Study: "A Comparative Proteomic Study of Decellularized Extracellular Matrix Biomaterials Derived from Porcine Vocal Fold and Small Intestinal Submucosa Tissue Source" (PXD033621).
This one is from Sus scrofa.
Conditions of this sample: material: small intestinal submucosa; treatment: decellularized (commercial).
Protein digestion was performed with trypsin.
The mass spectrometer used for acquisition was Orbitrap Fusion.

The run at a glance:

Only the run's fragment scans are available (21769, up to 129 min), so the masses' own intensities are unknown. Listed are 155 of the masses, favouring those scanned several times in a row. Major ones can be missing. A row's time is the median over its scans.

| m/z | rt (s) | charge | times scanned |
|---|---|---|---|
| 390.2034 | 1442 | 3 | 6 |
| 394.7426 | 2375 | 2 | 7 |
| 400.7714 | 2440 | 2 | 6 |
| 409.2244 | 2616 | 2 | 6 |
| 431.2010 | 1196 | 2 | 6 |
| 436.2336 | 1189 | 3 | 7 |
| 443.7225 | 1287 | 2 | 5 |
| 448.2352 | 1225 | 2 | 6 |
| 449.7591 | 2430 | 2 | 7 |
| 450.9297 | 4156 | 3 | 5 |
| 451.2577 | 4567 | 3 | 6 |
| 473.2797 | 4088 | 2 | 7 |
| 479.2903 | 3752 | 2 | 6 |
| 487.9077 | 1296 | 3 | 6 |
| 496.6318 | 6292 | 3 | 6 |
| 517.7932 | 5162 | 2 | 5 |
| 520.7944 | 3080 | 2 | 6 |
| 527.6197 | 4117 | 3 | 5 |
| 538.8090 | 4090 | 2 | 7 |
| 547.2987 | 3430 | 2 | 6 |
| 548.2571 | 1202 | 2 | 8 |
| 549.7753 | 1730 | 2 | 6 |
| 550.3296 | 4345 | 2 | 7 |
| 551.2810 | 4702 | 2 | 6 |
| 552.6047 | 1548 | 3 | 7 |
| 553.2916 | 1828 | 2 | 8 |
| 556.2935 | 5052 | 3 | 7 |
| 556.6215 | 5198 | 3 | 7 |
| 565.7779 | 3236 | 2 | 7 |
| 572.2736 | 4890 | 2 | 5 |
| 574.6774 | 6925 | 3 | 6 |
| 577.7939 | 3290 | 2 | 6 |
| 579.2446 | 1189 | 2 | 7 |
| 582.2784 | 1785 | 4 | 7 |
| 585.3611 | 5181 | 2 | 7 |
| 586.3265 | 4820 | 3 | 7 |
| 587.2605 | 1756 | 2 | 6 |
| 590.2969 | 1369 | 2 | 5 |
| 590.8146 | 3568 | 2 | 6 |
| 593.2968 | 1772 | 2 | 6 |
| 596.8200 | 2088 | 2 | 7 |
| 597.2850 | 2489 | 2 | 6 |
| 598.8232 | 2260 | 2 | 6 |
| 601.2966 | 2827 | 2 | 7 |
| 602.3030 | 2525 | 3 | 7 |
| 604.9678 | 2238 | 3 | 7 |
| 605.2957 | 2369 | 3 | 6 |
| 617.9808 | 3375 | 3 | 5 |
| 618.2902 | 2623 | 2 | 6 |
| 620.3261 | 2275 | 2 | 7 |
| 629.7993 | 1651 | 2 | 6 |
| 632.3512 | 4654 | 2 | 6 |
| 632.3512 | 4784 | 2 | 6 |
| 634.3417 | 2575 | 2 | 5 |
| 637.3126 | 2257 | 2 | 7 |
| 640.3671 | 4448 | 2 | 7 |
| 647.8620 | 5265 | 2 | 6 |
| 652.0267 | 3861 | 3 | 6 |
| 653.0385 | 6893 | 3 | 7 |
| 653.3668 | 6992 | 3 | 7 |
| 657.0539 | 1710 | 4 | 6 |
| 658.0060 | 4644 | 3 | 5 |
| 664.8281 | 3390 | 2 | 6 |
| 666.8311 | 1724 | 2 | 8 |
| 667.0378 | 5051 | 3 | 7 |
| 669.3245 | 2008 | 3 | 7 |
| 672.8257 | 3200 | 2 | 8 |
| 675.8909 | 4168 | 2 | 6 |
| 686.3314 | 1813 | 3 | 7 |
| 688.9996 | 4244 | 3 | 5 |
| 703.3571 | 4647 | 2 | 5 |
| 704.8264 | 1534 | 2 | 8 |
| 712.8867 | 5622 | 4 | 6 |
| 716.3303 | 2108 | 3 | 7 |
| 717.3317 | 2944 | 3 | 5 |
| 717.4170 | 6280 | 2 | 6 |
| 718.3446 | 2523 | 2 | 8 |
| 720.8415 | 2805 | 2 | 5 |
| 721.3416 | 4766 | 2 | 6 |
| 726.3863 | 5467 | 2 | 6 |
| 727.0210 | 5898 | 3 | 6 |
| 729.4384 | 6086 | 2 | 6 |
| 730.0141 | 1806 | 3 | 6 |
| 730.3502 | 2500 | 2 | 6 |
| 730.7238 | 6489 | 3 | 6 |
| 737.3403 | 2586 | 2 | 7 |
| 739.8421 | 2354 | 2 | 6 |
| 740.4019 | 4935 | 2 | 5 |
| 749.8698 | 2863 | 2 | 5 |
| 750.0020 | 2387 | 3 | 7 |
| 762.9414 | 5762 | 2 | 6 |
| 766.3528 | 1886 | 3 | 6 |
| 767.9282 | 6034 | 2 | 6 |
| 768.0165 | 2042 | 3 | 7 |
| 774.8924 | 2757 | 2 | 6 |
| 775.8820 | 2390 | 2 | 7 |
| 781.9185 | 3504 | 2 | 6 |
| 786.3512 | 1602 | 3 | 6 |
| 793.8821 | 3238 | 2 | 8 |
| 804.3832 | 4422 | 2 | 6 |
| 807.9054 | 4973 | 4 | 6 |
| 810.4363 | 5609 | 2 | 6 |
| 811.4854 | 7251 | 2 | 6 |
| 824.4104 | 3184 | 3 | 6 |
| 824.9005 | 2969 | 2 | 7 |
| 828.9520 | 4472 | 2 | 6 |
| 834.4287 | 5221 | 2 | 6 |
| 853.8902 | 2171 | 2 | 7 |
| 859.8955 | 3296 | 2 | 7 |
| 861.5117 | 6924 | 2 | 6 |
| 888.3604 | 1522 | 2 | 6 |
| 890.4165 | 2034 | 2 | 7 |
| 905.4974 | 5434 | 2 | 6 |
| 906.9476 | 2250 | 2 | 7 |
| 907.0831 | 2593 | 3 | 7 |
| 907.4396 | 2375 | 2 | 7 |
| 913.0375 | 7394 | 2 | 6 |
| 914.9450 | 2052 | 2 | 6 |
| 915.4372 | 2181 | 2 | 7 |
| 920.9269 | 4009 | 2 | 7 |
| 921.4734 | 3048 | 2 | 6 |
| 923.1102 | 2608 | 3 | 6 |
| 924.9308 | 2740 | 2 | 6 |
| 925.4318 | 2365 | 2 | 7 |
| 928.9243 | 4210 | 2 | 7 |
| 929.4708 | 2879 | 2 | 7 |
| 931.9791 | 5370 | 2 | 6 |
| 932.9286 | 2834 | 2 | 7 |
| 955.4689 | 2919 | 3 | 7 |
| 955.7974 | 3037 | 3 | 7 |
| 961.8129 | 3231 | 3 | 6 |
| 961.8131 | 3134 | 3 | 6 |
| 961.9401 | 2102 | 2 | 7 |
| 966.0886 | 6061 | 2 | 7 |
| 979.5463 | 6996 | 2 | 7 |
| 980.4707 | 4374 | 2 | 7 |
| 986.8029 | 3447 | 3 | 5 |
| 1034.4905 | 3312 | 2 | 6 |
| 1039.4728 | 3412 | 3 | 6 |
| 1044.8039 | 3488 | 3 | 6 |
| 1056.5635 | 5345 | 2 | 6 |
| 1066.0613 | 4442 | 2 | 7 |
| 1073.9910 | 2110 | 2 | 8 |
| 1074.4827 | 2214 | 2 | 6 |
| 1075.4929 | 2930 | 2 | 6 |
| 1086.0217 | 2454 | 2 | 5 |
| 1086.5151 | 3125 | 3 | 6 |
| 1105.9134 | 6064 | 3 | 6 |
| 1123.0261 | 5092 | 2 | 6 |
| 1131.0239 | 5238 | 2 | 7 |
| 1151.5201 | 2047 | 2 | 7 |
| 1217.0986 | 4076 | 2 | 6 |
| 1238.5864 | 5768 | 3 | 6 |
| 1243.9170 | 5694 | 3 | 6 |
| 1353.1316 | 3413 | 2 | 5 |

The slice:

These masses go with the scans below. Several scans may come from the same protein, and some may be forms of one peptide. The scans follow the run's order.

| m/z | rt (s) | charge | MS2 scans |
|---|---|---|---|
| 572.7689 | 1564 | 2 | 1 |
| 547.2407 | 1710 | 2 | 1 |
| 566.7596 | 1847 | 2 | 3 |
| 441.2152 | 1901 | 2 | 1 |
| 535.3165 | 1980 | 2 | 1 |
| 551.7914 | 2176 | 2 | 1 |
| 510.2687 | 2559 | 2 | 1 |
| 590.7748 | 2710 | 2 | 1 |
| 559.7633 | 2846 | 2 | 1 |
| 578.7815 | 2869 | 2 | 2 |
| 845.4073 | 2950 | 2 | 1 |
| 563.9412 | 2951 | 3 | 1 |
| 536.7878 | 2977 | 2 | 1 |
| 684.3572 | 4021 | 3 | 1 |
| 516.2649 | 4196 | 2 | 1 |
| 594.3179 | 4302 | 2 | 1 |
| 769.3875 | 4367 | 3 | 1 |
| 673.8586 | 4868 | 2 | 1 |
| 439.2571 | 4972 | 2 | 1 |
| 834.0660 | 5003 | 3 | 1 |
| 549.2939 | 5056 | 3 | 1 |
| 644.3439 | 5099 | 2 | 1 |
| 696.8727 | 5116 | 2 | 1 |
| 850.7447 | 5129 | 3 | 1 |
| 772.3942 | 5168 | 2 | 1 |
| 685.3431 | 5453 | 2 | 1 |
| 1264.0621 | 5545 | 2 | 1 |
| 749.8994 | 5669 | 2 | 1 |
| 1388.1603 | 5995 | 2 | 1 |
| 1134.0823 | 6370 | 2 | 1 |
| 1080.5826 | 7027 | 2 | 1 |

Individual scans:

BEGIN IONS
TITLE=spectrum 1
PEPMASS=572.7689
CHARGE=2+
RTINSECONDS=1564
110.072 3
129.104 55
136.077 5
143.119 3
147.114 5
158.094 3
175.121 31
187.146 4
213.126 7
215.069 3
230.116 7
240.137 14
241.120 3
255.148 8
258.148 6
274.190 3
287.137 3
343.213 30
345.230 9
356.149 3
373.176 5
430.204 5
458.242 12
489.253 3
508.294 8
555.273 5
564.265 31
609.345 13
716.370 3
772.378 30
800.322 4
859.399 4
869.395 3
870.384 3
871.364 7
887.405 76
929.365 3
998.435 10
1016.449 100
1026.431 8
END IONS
Peak annotations: 175.121 y1 +R | 274.190 y2 +V | 345.230 y3 +A | 508.294 y4 +Y | 609.345 y5 +T | 772.378 y6 +M[+31.9898] | 887.405 y7 +D | 1016.449 y8 +E | 258.148 b2 +KE | 373.176 b3 +D | 800.322 b6 +M[+31.9898]TY | 871.364 b7 +A | 158.094 y1-NH3 | 869.395 y7-H2O | 870.384 y7-NH3 | 998.435 y8-H2O | 240.137 b2-H2O | 241.120 b2-NH3 | 356.149 b3-NH3 | 564.265 parent-NH3^2+ | 136.077 immonium Y
Sequences that fit:
- KEDM[+31.9898]TYAVR, probable
Source protein: Serine/arginine-rich splicing factor 1 (SRSF1, Q3YLA6)

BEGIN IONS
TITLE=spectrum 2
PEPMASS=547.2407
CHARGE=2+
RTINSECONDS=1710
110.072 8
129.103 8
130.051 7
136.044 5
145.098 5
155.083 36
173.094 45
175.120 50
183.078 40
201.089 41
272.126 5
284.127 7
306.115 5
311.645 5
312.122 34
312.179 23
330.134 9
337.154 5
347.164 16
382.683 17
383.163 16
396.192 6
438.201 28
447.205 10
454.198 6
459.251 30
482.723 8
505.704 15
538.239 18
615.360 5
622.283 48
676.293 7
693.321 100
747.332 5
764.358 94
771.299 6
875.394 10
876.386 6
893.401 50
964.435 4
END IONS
Peak annotations: 175.120 y1 +R | 312.179 y2 +H | 459.251 y3 +F | 622.283 y4 +M[+31.9898] | 311.645 y4^2+ | 693.321 y5 +A | 347.164 y5^2+ | 764.358 y6 +A | 382.683 y6^2+ | 893.401 y7 +E | 447.205 y7^2+ | 964.435 y8 +A | 482.723 y8^2+ | 201.089 b2 +EA | 330.134 b3 +E | 676.293 y5-NH3 | 747.332 y6-NH3 | 875.394 y7-H2O | 438.201 y7-H2O^2+ | 183.078 b2-H2O | 312.122 b3-H2O | 383.163 b4-H2O | 454.198 b5-H2O | 173.094 a2 | 538.239 parent-H2O^2+ | 272.126 int AEA | 306.115 int AAM[+31.9898] | 110.072 immonium H
Sequences that fit:
- EAEAAM[+31.9898]FHR, probable
Source protein: a variant or close relative of Pyruvate kinase (A0A480JGH8)

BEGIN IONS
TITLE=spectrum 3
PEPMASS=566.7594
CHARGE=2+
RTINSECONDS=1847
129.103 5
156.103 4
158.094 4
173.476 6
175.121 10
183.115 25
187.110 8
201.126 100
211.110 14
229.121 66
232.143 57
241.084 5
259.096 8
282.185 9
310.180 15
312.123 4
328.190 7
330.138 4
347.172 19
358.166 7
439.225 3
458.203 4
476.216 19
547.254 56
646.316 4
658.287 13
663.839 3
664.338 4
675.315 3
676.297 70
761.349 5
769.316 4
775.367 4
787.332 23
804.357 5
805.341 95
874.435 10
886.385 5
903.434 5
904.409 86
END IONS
Peak annotations: 175.121 y1 +R | 232.143 y2 +G | 347.172 y3 +N[+0.9840] | 476.216 y4 +E | 547.254 y5 +A | 676.297 y6 +E | 805.341 y7 +E | 904.409 y8 +V | 229.121 b2 +EV | 328.190 b3 +V | 158.094 y1-NH3 | 458.203 y4-H2O | 658.287 y6-H2O | 787.332 y7-H2O | 211.110 b2-H2O | 310.180 b3-H2O | 439.225 b4-H2O | 201.126 a2 | 241.084 int EE-H2O | 259.096 int EE | 358.166 int VEE
Sequences that fit:
- EVVEEAEN[+0.9840]GR, secure
Source protein: Prothymosin alpha (PTMA, A0A4X1TFG9)

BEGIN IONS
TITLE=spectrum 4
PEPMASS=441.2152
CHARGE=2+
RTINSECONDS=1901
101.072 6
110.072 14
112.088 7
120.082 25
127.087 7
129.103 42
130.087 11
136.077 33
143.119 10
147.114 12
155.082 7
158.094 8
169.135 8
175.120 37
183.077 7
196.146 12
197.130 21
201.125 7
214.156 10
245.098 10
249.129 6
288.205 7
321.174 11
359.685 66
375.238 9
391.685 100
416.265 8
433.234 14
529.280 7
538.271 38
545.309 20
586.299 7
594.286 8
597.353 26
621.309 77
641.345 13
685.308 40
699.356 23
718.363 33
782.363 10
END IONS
Peak annotations: 175.120 y1 +R | 288.205 y2 +L | 375.238 y3 +S | 538.271 y4 +M[+31.9898] | 685.308 y5 +M[+15.9949] | 782.363 y6 +P | 391.685 y6^2+ | 197.130 b2 +VP | 158.094 y1-NH3 | 621.309 y5-CH4SO | 718.363 y6-CH4SO | 359.685 y6-CH4SO^2+ | 169.135 a2 | 112.088 immonium R-NH3
Sequences that fit:
- VPM[+15.9949]M[+31.9898]SLR, probable
Source protein: Serpin A3-8 (LOC396685, A0A4X1SFV1)

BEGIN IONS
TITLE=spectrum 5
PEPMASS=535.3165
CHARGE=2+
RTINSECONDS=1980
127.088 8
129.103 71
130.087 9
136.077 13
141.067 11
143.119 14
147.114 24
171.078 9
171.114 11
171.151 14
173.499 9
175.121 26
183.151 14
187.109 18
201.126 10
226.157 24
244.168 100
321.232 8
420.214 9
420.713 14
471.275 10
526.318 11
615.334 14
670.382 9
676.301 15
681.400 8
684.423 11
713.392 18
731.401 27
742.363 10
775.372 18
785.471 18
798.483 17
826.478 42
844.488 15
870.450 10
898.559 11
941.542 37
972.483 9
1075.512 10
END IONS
Peak annotations: 147.114 y1 +K | 244.168 y2 +P | 731.401 y7 | 844.488 y8 +L | 941.542 y9 +P | 471.275 y9^2+ | 226.157 b2 +KP | 713.392 b7 | 826.478 b8 +I | 129.103 y1-H2O | 130.087 y1-NH3 | 321.232 b3-H2O | 798.483 a8 | 526.318 parent-H2O^2+ | 143.119 int GI-CO | 171.114 int GI | 201.126 int LS
Sequences that fit:
- KPLSTEGIPK, secure
Source protein: Coagulation factor XIII A chain (F13A1, A0A8D0SF31)

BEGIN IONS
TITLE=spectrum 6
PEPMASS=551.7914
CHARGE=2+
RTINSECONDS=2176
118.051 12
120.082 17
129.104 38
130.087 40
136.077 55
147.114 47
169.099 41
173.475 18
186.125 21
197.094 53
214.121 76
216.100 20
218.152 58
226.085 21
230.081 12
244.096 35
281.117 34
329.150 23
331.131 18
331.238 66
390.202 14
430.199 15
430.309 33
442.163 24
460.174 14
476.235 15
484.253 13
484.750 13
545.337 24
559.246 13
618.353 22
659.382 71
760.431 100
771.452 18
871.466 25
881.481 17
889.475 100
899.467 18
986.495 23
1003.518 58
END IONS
Peak annotations: 147.114 y1 +K | 218.152 y2 +A | 331.238 y3 +L | 430.309 y4 +V | 545.337 y5 +D | 659.382 y6 +N | 760.431 y7 +T | 889.475 y8 +E | 1003.518 y9 +N | 214.121 b2 +VN | 129.104 y1-H2O | 130.087 y1-NH3 | 871.466 y8-H2O | 986.495 y9-NH3 | 197.094 b2-NH3 | 186.125 a2 | 216.100 int TN | 226.085 int NE-H2O | 230.081 int ND | 244.096 int NE | 329.150 int NDV | 331.131 int TND | 430.199 int TNDV | 460.174 int ETND
Sequences that fit:
- VNETNDVLAK, secure
Source protein: Coagulation factor XIII A chain (F13A1, A0A8D0SF31)

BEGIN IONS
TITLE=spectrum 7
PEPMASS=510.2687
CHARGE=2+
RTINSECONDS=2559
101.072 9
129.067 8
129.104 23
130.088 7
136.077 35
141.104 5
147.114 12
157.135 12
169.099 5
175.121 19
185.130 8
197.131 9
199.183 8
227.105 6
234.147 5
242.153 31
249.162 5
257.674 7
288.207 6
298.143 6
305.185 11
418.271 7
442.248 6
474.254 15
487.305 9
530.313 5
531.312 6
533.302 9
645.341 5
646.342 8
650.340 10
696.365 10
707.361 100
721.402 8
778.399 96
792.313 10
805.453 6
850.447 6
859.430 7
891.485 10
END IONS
Peak annotations: 175.121 y1 +R | 288.207 y2 +L | 487.305 y4 +AQ | 650.340 y5 +M[+31.9898] | 707.361 y6 +G | 778.399 y7 +A | 891.485 y8 +L | 129.067 b2 +GA | 242.153 b3 +L | 101.072 a2 | 157.135 int AL-CO | 185.130 int AL
Sequences that fit:
- GALAGM[+31.9898]AQLR, probable
Source protein: Podocan (PODN, A0A8D1Y9A2)

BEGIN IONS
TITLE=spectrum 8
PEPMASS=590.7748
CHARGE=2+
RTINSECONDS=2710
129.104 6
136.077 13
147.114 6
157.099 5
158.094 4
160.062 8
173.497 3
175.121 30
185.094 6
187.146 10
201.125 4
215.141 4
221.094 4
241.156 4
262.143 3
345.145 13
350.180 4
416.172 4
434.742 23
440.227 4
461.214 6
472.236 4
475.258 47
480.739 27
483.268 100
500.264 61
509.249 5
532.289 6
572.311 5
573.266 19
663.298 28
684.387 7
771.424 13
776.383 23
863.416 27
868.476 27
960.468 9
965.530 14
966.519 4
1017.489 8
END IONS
Peak annotations: 175.121 y1 +R | 500.264 y5 | 663.298 y6 +M[+31.9898] | 776.383 y7 +L | 863.416 y8 +S | 960.468 y9 +P | 480.739 y9^2+ | 1017.489 y10 +G | 509.249 y10^2+ | 221.094 b2 +YG | 158.094 y1-NH3 | 461.214 int PSLM[+31.9898] | 136.077 immonium Y
Sequences that fit:
- YGPSLM[+31.9898]PGGNR, probable
Source protein: 6-phosphogluconate dehydrogenase, decarboxylating (A0A8D0T0X3)

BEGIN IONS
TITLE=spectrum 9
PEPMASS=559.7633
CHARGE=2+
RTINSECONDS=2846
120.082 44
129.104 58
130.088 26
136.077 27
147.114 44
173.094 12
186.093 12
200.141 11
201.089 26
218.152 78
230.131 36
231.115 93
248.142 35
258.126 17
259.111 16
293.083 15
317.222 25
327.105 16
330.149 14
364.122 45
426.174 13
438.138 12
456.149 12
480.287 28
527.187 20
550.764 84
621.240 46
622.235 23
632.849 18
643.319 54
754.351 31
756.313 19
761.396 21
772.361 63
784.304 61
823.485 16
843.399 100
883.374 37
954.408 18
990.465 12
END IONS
Peak annotations: 147.114 y1 +K | 218.152 y2 +A | 317.222 y3 +V | 480.287 y4 +Y | 643.319 y5 +M[+31.9898] | 772.361 y6 +E | 843.399 y7 +A | 990.465 y8 +F | 129.104 y1-H2O | 130.088 y1-NH3 | 200.141 y2-H2O | 754.351 y6-H2O | 258.126 b2-H2O | 259.111 b2-NH3 | 330.149 b3-NH3 | 621.240 b5-H2O | 784.304 b6-H2O | 883.374 b7-H2O | 954.408 b8-H2O | 248.142 a2 | 550.764 parent-H2O^2+ | 173.094 int AE-CO | 201.089 int AE | 293.083 int EM[+31.9898] | 327.105 int M[+31.9898]Y | 364.122 int AEM[+31.9898] | 426.174 int M[+31.9898]YV | 438.138 int EM[+31.9898]Y-H2O | 456.149 int EM[+31.9898]Y | 527.187 int AEM[+31.9898]Y | 120.082 immonium F | 136.077 immonium Y
Sequences that fit:
- QFAEM[+31.9898]YVAK, probable
Source protein: Elongation factor 2 (A0A8D1M3L4)

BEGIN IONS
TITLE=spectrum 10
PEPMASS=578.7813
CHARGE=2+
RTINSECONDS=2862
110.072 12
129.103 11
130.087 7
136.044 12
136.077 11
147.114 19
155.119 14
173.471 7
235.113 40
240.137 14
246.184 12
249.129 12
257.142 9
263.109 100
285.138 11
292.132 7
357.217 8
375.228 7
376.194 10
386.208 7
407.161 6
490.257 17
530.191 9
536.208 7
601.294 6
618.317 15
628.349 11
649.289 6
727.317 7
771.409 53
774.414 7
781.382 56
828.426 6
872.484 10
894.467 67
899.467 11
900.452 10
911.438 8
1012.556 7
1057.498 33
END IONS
Peak annotations: 147.114 y1 +K | 246.184 y2 +V | 375.228 y3 +E | 490.257 y4 +D | 618.317 y5 +Q | 781.382 y6 +Y | 894.467 y7 +I | 1057.498 y8 +M[+31.9898] | 263.109 b2 +VM[+31.9898] | 376.194 b3 +I | 129.103 y1-H2O | 130.087 y1-NH3 | 357.217 y3-H2O | 601.294 y5-NH3 | 235.113 a2 | 292.132 int YQ | 407.161 int YQD | 536.208 int YQDE | 136.077 immonium Y
Sequences that fit:
- VM[+31.9898]IYQDEVK, probable
Source protein: Caveolae associated protein 1 (A0A8D1CV09)

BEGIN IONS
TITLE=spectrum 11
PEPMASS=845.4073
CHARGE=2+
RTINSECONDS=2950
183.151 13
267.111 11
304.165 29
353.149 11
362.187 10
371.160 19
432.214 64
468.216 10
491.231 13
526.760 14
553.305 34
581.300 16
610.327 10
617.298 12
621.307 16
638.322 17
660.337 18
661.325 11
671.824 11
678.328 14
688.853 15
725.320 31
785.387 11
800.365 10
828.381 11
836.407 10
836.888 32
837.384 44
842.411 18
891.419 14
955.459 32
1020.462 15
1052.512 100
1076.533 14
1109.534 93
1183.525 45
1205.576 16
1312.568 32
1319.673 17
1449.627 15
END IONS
Peak annotations: 1076.533 y11 | 1205.576 y12 +E | 671.824 y13^2+ +H | 800.365 b7 | 836.407 parent-H2O^2+ | 836.888 parent-NH3^2+ | 837.384 parent-NH3^2+ 13C
Sequences that fit:
- VFTHEADLSGVTGDNK, probable
Source protein: Serpin A3-8 (LOC396685, A0A4X1SFV1)

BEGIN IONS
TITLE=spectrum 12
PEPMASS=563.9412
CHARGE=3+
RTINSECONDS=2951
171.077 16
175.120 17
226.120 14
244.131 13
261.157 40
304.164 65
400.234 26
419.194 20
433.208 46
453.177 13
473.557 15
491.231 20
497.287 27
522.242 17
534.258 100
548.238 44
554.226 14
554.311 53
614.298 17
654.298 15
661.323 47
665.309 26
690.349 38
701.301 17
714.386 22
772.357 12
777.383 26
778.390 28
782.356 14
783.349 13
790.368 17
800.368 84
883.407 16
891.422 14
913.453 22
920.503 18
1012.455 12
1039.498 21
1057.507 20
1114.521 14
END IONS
Peak annotations: 261.157 y2 +NK | 433.208 y4 +GD | 534.258 y5 +T | 690.349 y7 +GV | 777.383 y8 +S | 614.298 b5 | 800.368 b7 +AD | 913.453 b8 +L | 1057.507 b10 +SG | 772.357 b15^2+ | 244.131 y2-NH3 | 782.356 b7-H2O | 1039.498 b10-H2O | 453.177 int HEAD
Sequences that fit:
- VFTHEADLSGVTGDNK, secure
Source protein: Serpin A3-8 (LOC396685, A0A4X1SFV1)

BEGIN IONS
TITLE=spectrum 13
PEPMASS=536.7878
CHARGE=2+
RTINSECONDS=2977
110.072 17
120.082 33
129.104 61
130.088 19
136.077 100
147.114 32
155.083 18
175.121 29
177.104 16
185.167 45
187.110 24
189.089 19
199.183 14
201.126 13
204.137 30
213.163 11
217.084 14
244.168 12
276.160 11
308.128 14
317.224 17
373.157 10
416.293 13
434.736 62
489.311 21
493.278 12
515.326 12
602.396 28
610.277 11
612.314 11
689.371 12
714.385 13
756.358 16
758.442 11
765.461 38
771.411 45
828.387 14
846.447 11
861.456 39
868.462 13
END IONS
Peak annotations: 147.114 y1 +K | 204.137 y2 +G | 317.224 y3 +L | 416.293 y4 +V | 602.396 y5 +K[+58.0055] | 765.461 y6 +Y | 493.278 y8^2+ +GY | 308.128 b3 +SGY | 129.104 y1-H2O | 130.088 y1-NH3 | 187.110 y2-NH3 | 612.314 int YYK[+58.0055]V | 136.077 immonium Y
Sequences that fit:
- SGYYK[+58.0055]VLGK, favoured
Source protein: Large ribosomal subunit protein uL15 (A0A4X1SN08), if the peptide is right

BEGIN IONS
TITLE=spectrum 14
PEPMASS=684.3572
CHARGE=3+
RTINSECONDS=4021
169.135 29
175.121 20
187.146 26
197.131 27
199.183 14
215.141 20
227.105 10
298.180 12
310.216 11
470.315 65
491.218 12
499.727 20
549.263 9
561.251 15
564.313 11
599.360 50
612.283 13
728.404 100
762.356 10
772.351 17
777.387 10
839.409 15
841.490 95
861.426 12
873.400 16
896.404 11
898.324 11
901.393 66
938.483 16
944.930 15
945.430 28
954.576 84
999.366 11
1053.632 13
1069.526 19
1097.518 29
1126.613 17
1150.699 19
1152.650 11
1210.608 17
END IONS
Peak annotations: 175.121 y1 +R | 470.315 y4 +PVV | 599.360 y5 +E | 728.404 y6 +E | 841.490 y7 +L | 954.576 y8 +L | 1150.699 y10 +PV | 561.251 b4 | 772.351 b6 +PN | 901.393 b7 +E | 499.727 b8^2+ +P | 1097.518 b9 +V | 549.263 b9^2+ | 1210.608 b10 +L | 491.218 b8-NH3^2+ | 873.400 a7 | 1069.526 a9 | 169.135 int PV-CO | 197.131 int PV | 227.105 int EP | 310.216 int PVL
Sequences that fit:
- AW[+31.9898]RDPNEPVLLEEPVVR, probable
Source protein: a variant or close relative of Aldo-keto reductase family 1 member A1 (AKR1A1, P50578)

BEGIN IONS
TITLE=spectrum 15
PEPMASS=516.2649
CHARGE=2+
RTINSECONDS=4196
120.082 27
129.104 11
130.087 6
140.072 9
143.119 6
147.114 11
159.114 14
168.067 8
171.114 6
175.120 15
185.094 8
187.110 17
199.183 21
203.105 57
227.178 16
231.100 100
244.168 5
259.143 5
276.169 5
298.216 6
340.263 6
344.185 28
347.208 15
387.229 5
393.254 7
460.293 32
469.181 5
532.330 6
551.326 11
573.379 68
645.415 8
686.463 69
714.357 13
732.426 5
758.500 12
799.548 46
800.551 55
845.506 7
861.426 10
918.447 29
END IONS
Peak annotations: 147.114 y1 +K | 393.254 y3 +FV | 551.326 y5 +SA | 276.169 y5^2+ | 714.357 y6 +M[+31.9898] | 861.426 y7 +F | 918.447 y8 +G | 171.114 b2 +LG | 129.104 y1-H2O | 130.087 y1-NH3 | 143.119 a2 | 120.082 immonium F
Sequences that fit:
- LGFM[+31.9898]SAFVK, favoured
Source protein: Dihydrolipoyllysine-residue succinyltransferase component of 2-oxoglutarate dehydrogenase complex, mitochondrial (DLST, Q9N0F1), if the peptide is right

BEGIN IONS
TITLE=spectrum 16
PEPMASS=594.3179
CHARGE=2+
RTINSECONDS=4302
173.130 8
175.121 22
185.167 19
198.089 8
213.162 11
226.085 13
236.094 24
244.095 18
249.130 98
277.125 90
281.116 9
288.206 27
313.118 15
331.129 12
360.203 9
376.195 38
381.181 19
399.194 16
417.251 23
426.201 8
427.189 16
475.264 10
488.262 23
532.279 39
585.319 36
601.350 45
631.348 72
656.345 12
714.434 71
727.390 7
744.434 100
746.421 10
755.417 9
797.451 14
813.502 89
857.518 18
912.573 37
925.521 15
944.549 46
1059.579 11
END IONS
Peak annotations: 175.121 y1 +R | 288.206 y2 +L | 417.251 y3 +E | 532.279 y4 +D | 631.348 y5 +V | 744.434 y6 +L | 857.518 y7 +I | 944.549 y8 +S | 1059.579 y9 +D | 244.095 b2 +QD | 331.129 b3 +S | 226.085 b2-H2O | 313.118 b3-H2O | 426.201 b4-H2O | 427.189 b4-NH3 | 585.319 parent-H2O^2+ | 185.167 int LV-CO | 213.162 int LV
Sequences that fit:
- QDSILVDELR, secure
Source protein: Lactoperoxidase (A0A8D0TYJ4)

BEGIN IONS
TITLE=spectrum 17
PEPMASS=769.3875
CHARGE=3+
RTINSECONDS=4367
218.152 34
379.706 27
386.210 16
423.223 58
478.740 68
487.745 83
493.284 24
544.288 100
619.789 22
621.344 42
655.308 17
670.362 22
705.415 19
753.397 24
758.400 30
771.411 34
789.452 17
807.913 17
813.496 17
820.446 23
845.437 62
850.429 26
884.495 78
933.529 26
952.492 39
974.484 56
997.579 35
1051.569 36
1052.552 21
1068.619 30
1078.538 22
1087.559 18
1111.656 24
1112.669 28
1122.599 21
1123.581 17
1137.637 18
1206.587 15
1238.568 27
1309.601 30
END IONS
Peak annotations: 218.152 y2 +AK | 493.284 y4 +FQ | 621.344 y5 +Q | 758.400 y6 +H | 379.706 y6^2+ | 845.437 y7 +S | 423.223 y7^2+ | 974.484 y8 +E | 487.745 y8^2+ | 1087.559 y9 +I | 544.288 y9^2+ | 1238.568 y10 +C[+47.9847] | 619.789 y10^2+ | 1309.601 y11 +A | 655.308 y11^2+ | 670.362 b6 | 771.411 b7 +T | 386.210 b7^2+ | 884.495 b8 +I | 997.579 b9 +I | 1068.619 b10 +A | 478.740 y8-H2O^2+ | 753.397 b7-H2O
Sequences that fit:
- KIDGQQTIIAC[+47.9847]IESHQFQAK, probable
Source protein: F-actin-capping protein subunit alpha-2 (CAPZA2, Q29221)

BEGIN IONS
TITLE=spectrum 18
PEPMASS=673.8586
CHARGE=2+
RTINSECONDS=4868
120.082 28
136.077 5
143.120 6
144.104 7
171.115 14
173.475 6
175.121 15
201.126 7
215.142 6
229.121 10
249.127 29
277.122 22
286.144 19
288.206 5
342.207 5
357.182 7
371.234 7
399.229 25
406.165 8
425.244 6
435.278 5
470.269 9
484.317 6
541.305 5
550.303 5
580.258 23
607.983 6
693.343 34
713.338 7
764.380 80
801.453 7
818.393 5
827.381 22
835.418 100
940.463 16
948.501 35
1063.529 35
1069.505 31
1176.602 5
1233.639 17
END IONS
Peak annotations: 175.121 y1 +R | 580.258 y4 +NM[+31.9898]Q | 693.343 y5 +L | 764.380 y6 +A | 835.418 y7 +A | 948.501 y8 +L | 1063.529 y9 +D | 1233.639 y11 +GL | 171.115 b2 +IG | 399.229 b4 +LD | 818.393 y7-NH3 | 143.120 a2 | 371.234 a4 | 201.126 int LD-CO | 229.121 int LD | 286.144 int GLD | 342.207 int LDL
Sequences that fit:
- IGLDLAALNM[+31.9898]QR, probable
Source protein: Lactoperoxidase (A0A8D0TYJ4)

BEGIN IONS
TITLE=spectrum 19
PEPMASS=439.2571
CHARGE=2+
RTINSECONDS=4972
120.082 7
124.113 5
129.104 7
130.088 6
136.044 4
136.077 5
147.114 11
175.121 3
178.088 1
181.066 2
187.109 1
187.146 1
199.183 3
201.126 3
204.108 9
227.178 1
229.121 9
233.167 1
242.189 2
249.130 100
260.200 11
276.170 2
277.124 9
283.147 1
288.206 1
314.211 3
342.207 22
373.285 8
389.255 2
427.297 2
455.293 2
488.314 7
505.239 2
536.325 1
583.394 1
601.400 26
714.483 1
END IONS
Peak annotations: 147.114 y1 +K | 260.200 y2 +L | 373.285 y3 +L | 488.314 y4 +D | 601.400 y5 +L | 714.483 y6 +I | 277.124 b2 +M[+31.9898]I | 505.239 b4 +LD | 129.104 y1-H2O | 130.088 y1-NH3 | 242.189 y2-H2O | 583.394 y5-H2O | 136.044 a1 | 249.130 a2 | 199.183 int IL-CO | 201.126 int LD-CO | 227.178 int IL | 229.121 int LD | 342.207 int ILD | 455.293 int ILDL
Sequences that fit:
- M[+31.9898]ILDLLK, probable
Source protein: Programmed cell death protein 4 (PDCD4, A0A8D1AM09)

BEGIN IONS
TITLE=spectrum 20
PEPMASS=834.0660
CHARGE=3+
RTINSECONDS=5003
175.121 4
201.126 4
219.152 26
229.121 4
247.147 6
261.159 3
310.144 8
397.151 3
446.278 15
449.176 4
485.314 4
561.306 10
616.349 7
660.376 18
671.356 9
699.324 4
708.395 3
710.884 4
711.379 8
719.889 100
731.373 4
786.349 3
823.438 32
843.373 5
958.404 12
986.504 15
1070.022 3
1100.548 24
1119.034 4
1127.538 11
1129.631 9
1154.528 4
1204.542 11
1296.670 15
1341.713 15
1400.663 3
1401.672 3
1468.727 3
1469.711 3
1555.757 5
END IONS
Peak annotations: 175.121 y1 +R | 446.278 y4 +TAV | 561.306 y5 +D | 660.376 y6 +V | 823.438 y7 +Y | 986.504 y8 +Y | 1100.548 y9 +N | 1296.670 y11 +PV | 1468.727 y13 +GD | 1555.757 y14 +S | 1070.022 y19^2+ | 1127.538 y20^2+ +D | 247.147 b2 +FV | 1204.542 b11 | 1400.663 b13 +PV | 1119.034 y20-NH3^2+ | 219.152 a2 | 397.151 int HSGD | 449.176 int DGLM[+31.9898] | 1401.672 b13 13C
Sequences that fit:
- FVDGLM[+31.9898]IHSGDPVNYYVDTAVR, probable
Source protein: Small ribosomal subunit protein uS3 (RPS3, Q0Z8U2)

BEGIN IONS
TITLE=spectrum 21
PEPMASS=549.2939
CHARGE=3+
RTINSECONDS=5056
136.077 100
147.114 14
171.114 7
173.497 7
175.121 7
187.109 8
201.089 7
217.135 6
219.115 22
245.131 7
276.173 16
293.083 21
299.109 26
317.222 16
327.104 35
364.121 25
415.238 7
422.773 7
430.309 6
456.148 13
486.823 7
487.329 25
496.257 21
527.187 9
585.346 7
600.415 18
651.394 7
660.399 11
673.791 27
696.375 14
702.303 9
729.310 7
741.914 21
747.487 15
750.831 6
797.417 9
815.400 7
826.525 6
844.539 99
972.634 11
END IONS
Peak annotations: 147.114 y1 +K | 317.222 y3 +GL | 430.309 y4 +I | 487.329 y5 +G | 600.415 y6 +L | 747.487 y7 +F | 844.539 y8 +P | 422.773 y8^2+ | 972.634 y9 +K | 486.823 y9^2+ | 660.399 y12^2+ +EAF | 741.914 y13^2+ +M[+31.9898] | 327.104 b2 +YM[+31.9898] | 456.148 b3 +E | 527.187 b4 +A | 651.394 y12-H2O^2+ | 299.109 a2 | 171.114 int LG | 201.089 int EA | 217.135 int PF-CO | 219.115 int AF | 245.131 int PF | 276.173 int FK | 293.083 int M[+31.9898]E | 364.121 int M[+31.9898]EA | 415.238 int PFLG | 585.346 int PFLGIG | 136.077 immonium Y
Sequences that fit:
- YM[+31.9898]EAFKPFLGIGLK, probable
Source protein: Importin subunit beta-1 (A0A4X1UNJ1)

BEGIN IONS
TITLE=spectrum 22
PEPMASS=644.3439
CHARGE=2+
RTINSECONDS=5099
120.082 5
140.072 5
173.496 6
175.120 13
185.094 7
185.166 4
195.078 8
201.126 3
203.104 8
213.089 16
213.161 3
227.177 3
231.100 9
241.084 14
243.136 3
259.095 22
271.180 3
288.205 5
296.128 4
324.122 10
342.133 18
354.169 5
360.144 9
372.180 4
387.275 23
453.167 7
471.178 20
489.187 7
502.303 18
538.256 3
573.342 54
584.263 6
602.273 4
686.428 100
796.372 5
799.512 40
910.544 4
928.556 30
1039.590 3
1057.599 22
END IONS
Peak annotations: 175.120 y1 +R | 288.205 y2 +L | 387.275 y3 +V | 502.303 y4 +D | 573.342 y5 +A | 686.428 y6 +L | 799.512 y7 +I | 928.556 y8 +E | 1057.599 y9 +E | 231.100 b2 +ET | 360.144 b3 +E | 489.187 b4 +E | 602.273 b5 +I | 271.180 y2-NH3 | 910.544 y8-H2O | 1039.590 y9-H2O | 213.089 b2-H2O | 342.133 b3-H2O | 471.178 b4-H2O | 584.263 b5-H2O | 203.104 a2 | 185.166 int VL-CO | 213.161 int VL | 227.177 int IL | 241.084 int EE-H2O | 243.136 int EI | 259.095 int EE | 354.169 int EEI-H2O | 372.180 int EEI
Sequences that fit:
- ETEEILADVLR, secure
Source protein: Eukaryotic translation initiation factor 6 (EIF6, A0A8D0PGD1)

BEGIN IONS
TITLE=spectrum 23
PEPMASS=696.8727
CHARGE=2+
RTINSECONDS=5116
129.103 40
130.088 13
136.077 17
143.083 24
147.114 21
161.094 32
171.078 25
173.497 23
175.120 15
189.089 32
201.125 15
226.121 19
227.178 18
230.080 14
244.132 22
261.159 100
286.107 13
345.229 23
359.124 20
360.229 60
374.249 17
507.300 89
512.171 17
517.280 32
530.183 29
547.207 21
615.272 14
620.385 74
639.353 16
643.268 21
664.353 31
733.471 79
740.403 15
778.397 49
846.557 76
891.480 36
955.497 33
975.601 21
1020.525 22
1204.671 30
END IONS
Peak annotations: 147.114 y1 +K | 261.159 y2 +N | 360.229 y3 +V | 507.300 y4 +F | 620.385 y5 +L | 733.471 y6 +L | 846.557 y7 +L | 975.601 y8 +E | 1204.671 y10 +DN | 189.089 b2 +ST | 547.207 b5 +DNE | 129.103 y1-H2O | 130.088 y1-NH3 | 244.132 y2-NH3 | 171.078 b2-H2O | 286.107 b3-H2O | 530.183 b5-NH3 | 643.268 b6-NH3 | 161.094 a2 | 227.178 int LL | 230.080 int DN | 359.124 int DNE | 374.249 int LLF
Sequences that fit:
- STDNELLLFVNK, secure
Source protein: Pentraxin family member (A0A8W4FJ20)

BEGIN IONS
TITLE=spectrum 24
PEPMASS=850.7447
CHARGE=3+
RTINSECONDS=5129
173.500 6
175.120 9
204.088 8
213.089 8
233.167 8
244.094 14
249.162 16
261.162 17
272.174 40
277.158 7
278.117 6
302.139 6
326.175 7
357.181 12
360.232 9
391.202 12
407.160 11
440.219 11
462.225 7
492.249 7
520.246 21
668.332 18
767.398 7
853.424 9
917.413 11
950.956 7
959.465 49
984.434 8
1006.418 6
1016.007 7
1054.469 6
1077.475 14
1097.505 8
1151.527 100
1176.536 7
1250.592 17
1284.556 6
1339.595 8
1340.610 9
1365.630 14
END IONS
Peak annotations: 175.120 y1 +R | 917.413 y7 | 1054.469 y8 +H | 1151.527 y9 +P | 1250.592 y10 +V | 1365.630 y11 +D | 853.424 y14^2+ +INL | 959.465 y16^2+ +PD | 1016.007 y17^2+ +I | 277.158 b2 +IY | 391.202 b3 +N | 520.246 b4 +E | 950.956 y16-NH3^2+ | 249.162 a2 | 492.249 a4 | 213.089 int PD | 244.094 int NE | 278.117 int YN | 326.175 int IPD | 357.181 int NEI | 407.160 int YNE | 440.219 int PDIN | 668.332 int PDINLD
Sequences that fit:
- IYNEIPDINLDVPHSYSM[+31.9898]LER, probable
Source protein: Programmed cell death protein 4 (PDCD4, A0A8D1AM09)

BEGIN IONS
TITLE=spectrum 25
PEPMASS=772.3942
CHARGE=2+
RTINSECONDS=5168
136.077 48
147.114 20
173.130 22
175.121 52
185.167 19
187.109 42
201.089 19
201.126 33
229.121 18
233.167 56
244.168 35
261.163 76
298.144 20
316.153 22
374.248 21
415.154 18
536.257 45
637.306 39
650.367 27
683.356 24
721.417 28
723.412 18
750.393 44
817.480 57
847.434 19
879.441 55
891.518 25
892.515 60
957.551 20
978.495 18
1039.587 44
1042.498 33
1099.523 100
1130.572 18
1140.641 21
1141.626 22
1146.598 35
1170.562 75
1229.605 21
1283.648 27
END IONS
Peak annotations: 175.121 y1 +R | 536.257 y4 +PTM[+31.9898] | 637.306 y5 +T | 750.393 y6 +L | 879.441 y7 +E | 1042.498 y8 +Y | 1099.523 y9 +G | 1170.562 y10 +A | 1283.648 y11 +L | 261.163 b2 +LF | 374.248 b3 +L | 233.167 a2 | 136.077 immonium Y
Sequences that fit:
- LFLAGYELTPTM[+31.9898]R, probable
Source protein: VPS26 retromer complex component B (VPS26B, A0A8D0UBS8)

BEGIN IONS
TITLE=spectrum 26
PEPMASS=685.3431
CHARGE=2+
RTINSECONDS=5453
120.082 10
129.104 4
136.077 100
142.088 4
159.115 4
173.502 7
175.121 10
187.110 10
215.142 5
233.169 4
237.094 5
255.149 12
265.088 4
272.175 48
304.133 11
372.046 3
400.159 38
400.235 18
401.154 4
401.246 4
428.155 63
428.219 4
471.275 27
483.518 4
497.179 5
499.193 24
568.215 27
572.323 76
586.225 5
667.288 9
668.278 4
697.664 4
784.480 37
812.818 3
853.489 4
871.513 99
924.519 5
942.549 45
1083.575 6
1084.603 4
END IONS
Peak annotations: 175.121 y1 +R | 272.175 y2 +P | 400.235 y3 +Q | 471.275 y4 +A | 572.323 y5 +T | 784.480 y7 +VL | 871.513 y8 +S | 942.549 y9 +A | 265.088 b2 +C[+47.9847]L | 428.155 b3 +Y | 499.193 b4 +A | 586.225 b5 +S | 255.149 y2-NH3 | 568.215 b5-H2O | 667.288 b6-H2O | 237.094 a2 | 400.159 a3 | 159.115 int SV-CO | 187.110 int SV | 215.142 int LT | 401.246 int SVLT | 136.077 immonium Y
Sequences that fit:
- C[+47.9847]LYASVLTAQPR, probable
Source protein: Elongation factor 2 (A0A8D1M3L4)

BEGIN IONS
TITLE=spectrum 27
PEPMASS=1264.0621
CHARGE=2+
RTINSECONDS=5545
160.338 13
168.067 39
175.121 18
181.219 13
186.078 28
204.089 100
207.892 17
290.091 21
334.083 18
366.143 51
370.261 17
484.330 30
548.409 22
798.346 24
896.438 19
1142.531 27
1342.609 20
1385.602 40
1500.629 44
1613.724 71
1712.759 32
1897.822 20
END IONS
Peak annotations: 1500.629 y14 | 1613.724 y15 +L | 1712.759 y16 +V | 1897.822 y18 +NA | 1142.531 b12 | 1385.602 b15 +GAD | 798.346 y15-H2O^2+
Sequences that fit:
- AEGSDVANAVLDGADC[+58.0055]IM[+31.9898]LSGETAK, uncertain
Source protein: Pyruvate kinase (A0A480JGH8), if the peptide is right

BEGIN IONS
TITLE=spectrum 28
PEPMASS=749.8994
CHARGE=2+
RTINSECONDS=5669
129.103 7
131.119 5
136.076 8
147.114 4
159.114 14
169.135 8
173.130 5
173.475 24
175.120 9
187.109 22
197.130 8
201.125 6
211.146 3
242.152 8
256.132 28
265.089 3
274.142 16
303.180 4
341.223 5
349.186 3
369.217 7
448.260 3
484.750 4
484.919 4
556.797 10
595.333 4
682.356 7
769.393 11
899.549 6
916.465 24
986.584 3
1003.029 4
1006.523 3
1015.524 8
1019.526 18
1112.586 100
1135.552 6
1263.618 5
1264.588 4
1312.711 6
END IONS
Peak annotations: 175.120 y1 +R | 349.186 y3 +SS | 448.260 y4 +V | 595.333 y5 +F | 682.356 y6 +S | 769.393 y7 +S | 916.465 y8 +F | 1015.524 y9 +V | 1112.586 y10 +P | 556.797 y10^2+ | 1312.711 y12 +SL | 187.109 b2 +SV | 274.142 b3 +S | 256.132 b3-H2O | 369.217 b4-H2O | 159.114 a2 | 169.135 int PV-CO | 173.130 int SL-CO | 197.130 int PV | 201.125 int SL | 211.146 int LP
Sequences that fit:
- SVSLPVFSSFVSSR, secure
Source protein: Ribosomal L1 domain-containing protein 1 (A0A480UQ78)

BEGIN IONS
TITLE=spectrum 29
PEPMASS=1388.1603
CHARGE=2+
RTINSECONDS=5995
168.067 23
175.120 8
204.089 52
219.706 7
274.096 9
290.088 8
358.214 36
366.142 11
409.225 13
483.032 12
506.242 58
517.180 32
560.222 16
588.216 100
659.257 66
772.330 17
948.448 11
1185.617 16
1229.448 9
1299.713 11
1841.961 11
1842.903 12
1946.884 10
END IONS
Peak annotations: 358.214 y4 | 1185.617 y12 | 517.180 b4 | 588.216 b5 +A | 659.257 b6 +A | 772.330 b7 +I | 560.222 a5
Sequences that fit:
- HIDC[+47.9847]AAIYGNELEIGEALQETVGPGK, outside chance
Source protein: Aldo-keto reductase family 1 member A1 (AKR1A1, P50578), if the peptide is right

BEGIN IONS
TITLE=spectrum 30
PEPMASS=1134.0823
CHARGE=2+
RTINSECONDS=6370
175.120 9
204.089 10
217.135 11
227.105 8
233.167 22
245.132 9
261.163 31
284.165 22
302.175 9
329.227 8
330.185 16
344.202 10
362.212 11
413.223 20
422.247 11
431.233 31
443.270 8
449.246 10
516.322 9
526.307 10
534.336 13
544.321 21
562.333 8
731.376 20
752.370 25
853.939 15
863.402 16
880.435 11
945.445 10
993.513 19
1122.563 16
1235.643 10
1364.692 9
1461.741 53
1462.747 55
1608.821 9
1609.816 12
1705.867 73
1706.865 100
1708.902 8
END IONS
Peak annotations: 422.247 y3 +FQK | 752.370 y7 | 880.435 y8 +Q | 993.513 y9 +I | 1122.563 y10 +E | 1235.643 y11 +L | 1364.692 y12 +E | 1461.741 y13 +P | 731.376 y13^2+ | 1608.821 y14 +F | 1705.867 y15 +P | 261.163 b2 +FL | 362.212 b3 +T | 449.246 b4 +S | 562.333 b5 +L | 863.402 y8-NH3 | 344.202 b3-H2O | 431.233 b4-H2O | 544.321 b5-H2O | 233.167 a2 | 534.336 a5 | 217.135 int PF-CO | 227.105 int PE | 245.132 int PF | 284.165 int LTS-H2O | 302.175 int LTS | 1462.747 y13 13C | 1609.816 y14 13C | 1706.865 y15 13C
Sequences that fit:
- FLTSLPFPELEIQGTGDFQK, secure
Source protein: Ectonucleoside triphosphate diphosphohydrolase 1 (ENTPD1, Q9MYU4)

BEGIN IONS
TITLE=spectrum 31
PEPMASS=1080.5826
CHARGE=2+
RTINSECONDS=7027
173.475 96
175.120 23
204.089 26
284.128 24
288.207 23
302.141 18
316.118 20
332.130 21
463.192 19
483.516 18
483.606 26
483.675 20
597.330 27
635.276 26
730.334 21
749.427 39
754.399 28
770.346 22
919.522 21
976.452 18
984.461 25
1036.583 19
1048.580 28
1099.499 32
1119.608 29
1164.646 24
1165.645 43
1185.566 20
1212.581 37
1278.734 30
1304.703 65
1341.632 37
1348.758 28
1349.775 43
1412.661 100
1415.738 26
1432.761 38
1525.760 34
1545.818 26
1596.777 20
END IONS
Peak annotations: 749.427 y6 | 919.522 y8 +AV | 1048.580 y9 +E | 1119.608 y10 +A | 1304.703 y12 +GQ | 1432.761 y13 +Q | 1545.818 y14 +I | 1415.738 y13-NH3 | 597.330 b6-H2O
Sequences that fit:
- SIIAETIQGQAEAVFQDIVK, probable
Source protein: Bcl-2-like protein 15 (A0A8D0QWQ9)

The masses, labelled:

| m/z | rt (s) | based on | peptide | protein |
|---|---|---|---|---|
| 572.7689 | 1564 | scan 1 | KEDM[+31.9898]TYAVR | SRSF1 |
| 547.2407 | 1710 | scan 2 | EAEAAM[+31.9898]FHR | a variant or close relative of Pyruvate kinase (A0A480JGH8) |
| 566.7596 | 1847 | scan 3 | EVVEEAEN[+0.9840]GR | PTMA |
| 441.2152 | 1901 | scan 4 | VPM[+15.9949]M[+31.9898]SLR | Serpin A3-8 (A0A4X1SFV1) |
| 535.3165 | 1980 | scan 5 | KPLSTEGIPK | F13A1 |
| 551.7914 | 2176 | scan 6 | VNETNDVLAK | F13A1 |
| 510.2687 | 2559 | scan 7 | GALAGM[+31.9898]AQLR | PODN |
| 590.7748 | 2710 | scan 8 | YGPSLM[+31.9898]PGGNR | 6-phosphogluconate dehydrogenase, decarboxylating (A0A8D0T0X3) |
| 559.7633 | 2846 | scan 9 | QFAEM[+31.9898]YVAK | Elongation factor 2 (A0A8D1M3L4) |
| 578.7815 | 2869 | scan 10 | VM[+31.9898]IYQDEVK | Caveolae associated protein 1 (A0A8D1CV09) |
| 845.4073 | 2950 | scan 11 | VFTHEADLSGVTGDNK | Serpin A3-8 (A0A4X1SFV1) |
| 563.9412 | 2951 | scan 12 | VFTHEADLSGVTGDNK | Serpin A3-8 (A0A4X1SFV1) |
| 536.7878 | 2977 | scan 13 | SGYYK[+58.0055]VLGK (uncertain) | Large ribosomal subunit protein uL15 (A0A4X1SN08), if the peptide is right |
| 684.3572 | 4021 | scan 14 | AW[+31.9898]RDPNEPVLLEEPVVR | a variant or close relative of AKR1A1 |
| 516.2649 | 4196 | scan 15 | LGFM[+31.9898]SAFVK (uncertain) | DLST, if the peptide is right |
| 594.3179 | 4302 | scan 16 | QDSILVDELR | Lactoperoxidase (A0A8D0TYJ4) |
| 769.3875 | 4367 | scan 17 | KIDGQQTIIAC[+47.9847]IESHQFQAK | CAPZA2 |
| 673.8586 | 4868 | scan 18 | IGLDLAALNM[+31.9898]QR | Lactoperoxidase (A0A8D0TYJ4) |
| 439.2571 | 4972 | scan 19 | M[+31.9898]ILDLLK | PDCD4 |
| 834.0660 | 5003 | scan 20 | FVDGLM[+31.9898]IHSGDPVNYYVDTAVR | RPS3 |
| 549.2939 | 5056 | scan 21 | YM[+31.9898]EAFKPFLGIGLK | Importin subunit beta-1 (A0A4X1UNJ1) |
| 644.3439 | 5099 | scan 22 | ETEEILADVLR | EIF6 |
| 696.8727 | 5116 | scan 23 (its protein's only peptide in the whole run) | STDNELLLFVNK | Pentraxin family member (A0A8W4FJ20) (rests on one peptide) |
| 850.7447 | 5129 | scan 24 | IYNEIPDINLDVPHSYSM[+31.9898]LER | PDCD4 |
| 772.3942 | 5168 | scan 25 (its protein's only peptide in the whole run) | LFLAGYELTPTM[+31.9898]R | VPS26B (rests on one peptide) |
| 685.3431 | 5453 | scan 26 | C[+47.9847]LYASVLTAQPR | Elongation factor 2 (A0A8D1M3L4) |
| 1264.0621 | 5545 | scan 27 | AEGSDVANAVLDGADC[+58.0055]IM[+31.9898]LSGETAK (only a guess) | Pyruvate kinase (A0A480JGH8), if the peptide is right |
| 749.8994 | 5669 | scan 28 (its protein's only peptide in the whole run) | SVSLPVFSSFVSSR | Ribosomal L1 domain-containing protein 1 (A0A480UQ78) (rests on one peptide) |
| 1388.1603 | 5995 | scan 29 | HIDC[+47.9847]AAIYGNELEIGEALQETVGPGK (only a guess) | AKR1A1, if the peptide is right |
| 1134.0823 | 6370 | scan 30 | FLTSLPFPELEIQGTGDFQK | ENTPD1 |
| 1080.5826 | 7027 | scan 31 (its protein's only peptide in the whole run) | SIIAETIQGQAEAVFQDIVK | Bcl-2-like protein 15 (A0A8D0QWQ9) (rests on one peptide) |

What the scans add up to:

- Scans 4, 11 and 12: 2 peptides of Serpin A3-8 (LOC396685, A0A4X1SFV1). These scans cover residues 244-250 and 339-354 of its 423 residues.
- Scans 5 and 6: 2 peptides of Coagulation factor XIII A chain (F13A1, A0A8D0SF31). These scans cover residues 508-517 and 616-625 of its 774 residues.
- Scans 9 and 26: 2 peptides of Elongation factor 2 (A0A8D1M3L4). These scans cover residues 254-262 and 755-766 of its 885 residues.
- Scans 16 and 18: 2 peptides of Lactoperoxidase (A0A8D0TYJ4). These scans cover residues 525-534 and 544-555 of its 708 residues.
- Scans 19 and 24: 2 peptides of Programmed cell death protein 4 (PDCD4, A0A8D1AM09). These scans cover residues 384-390 and 410-430 of its 471 residues.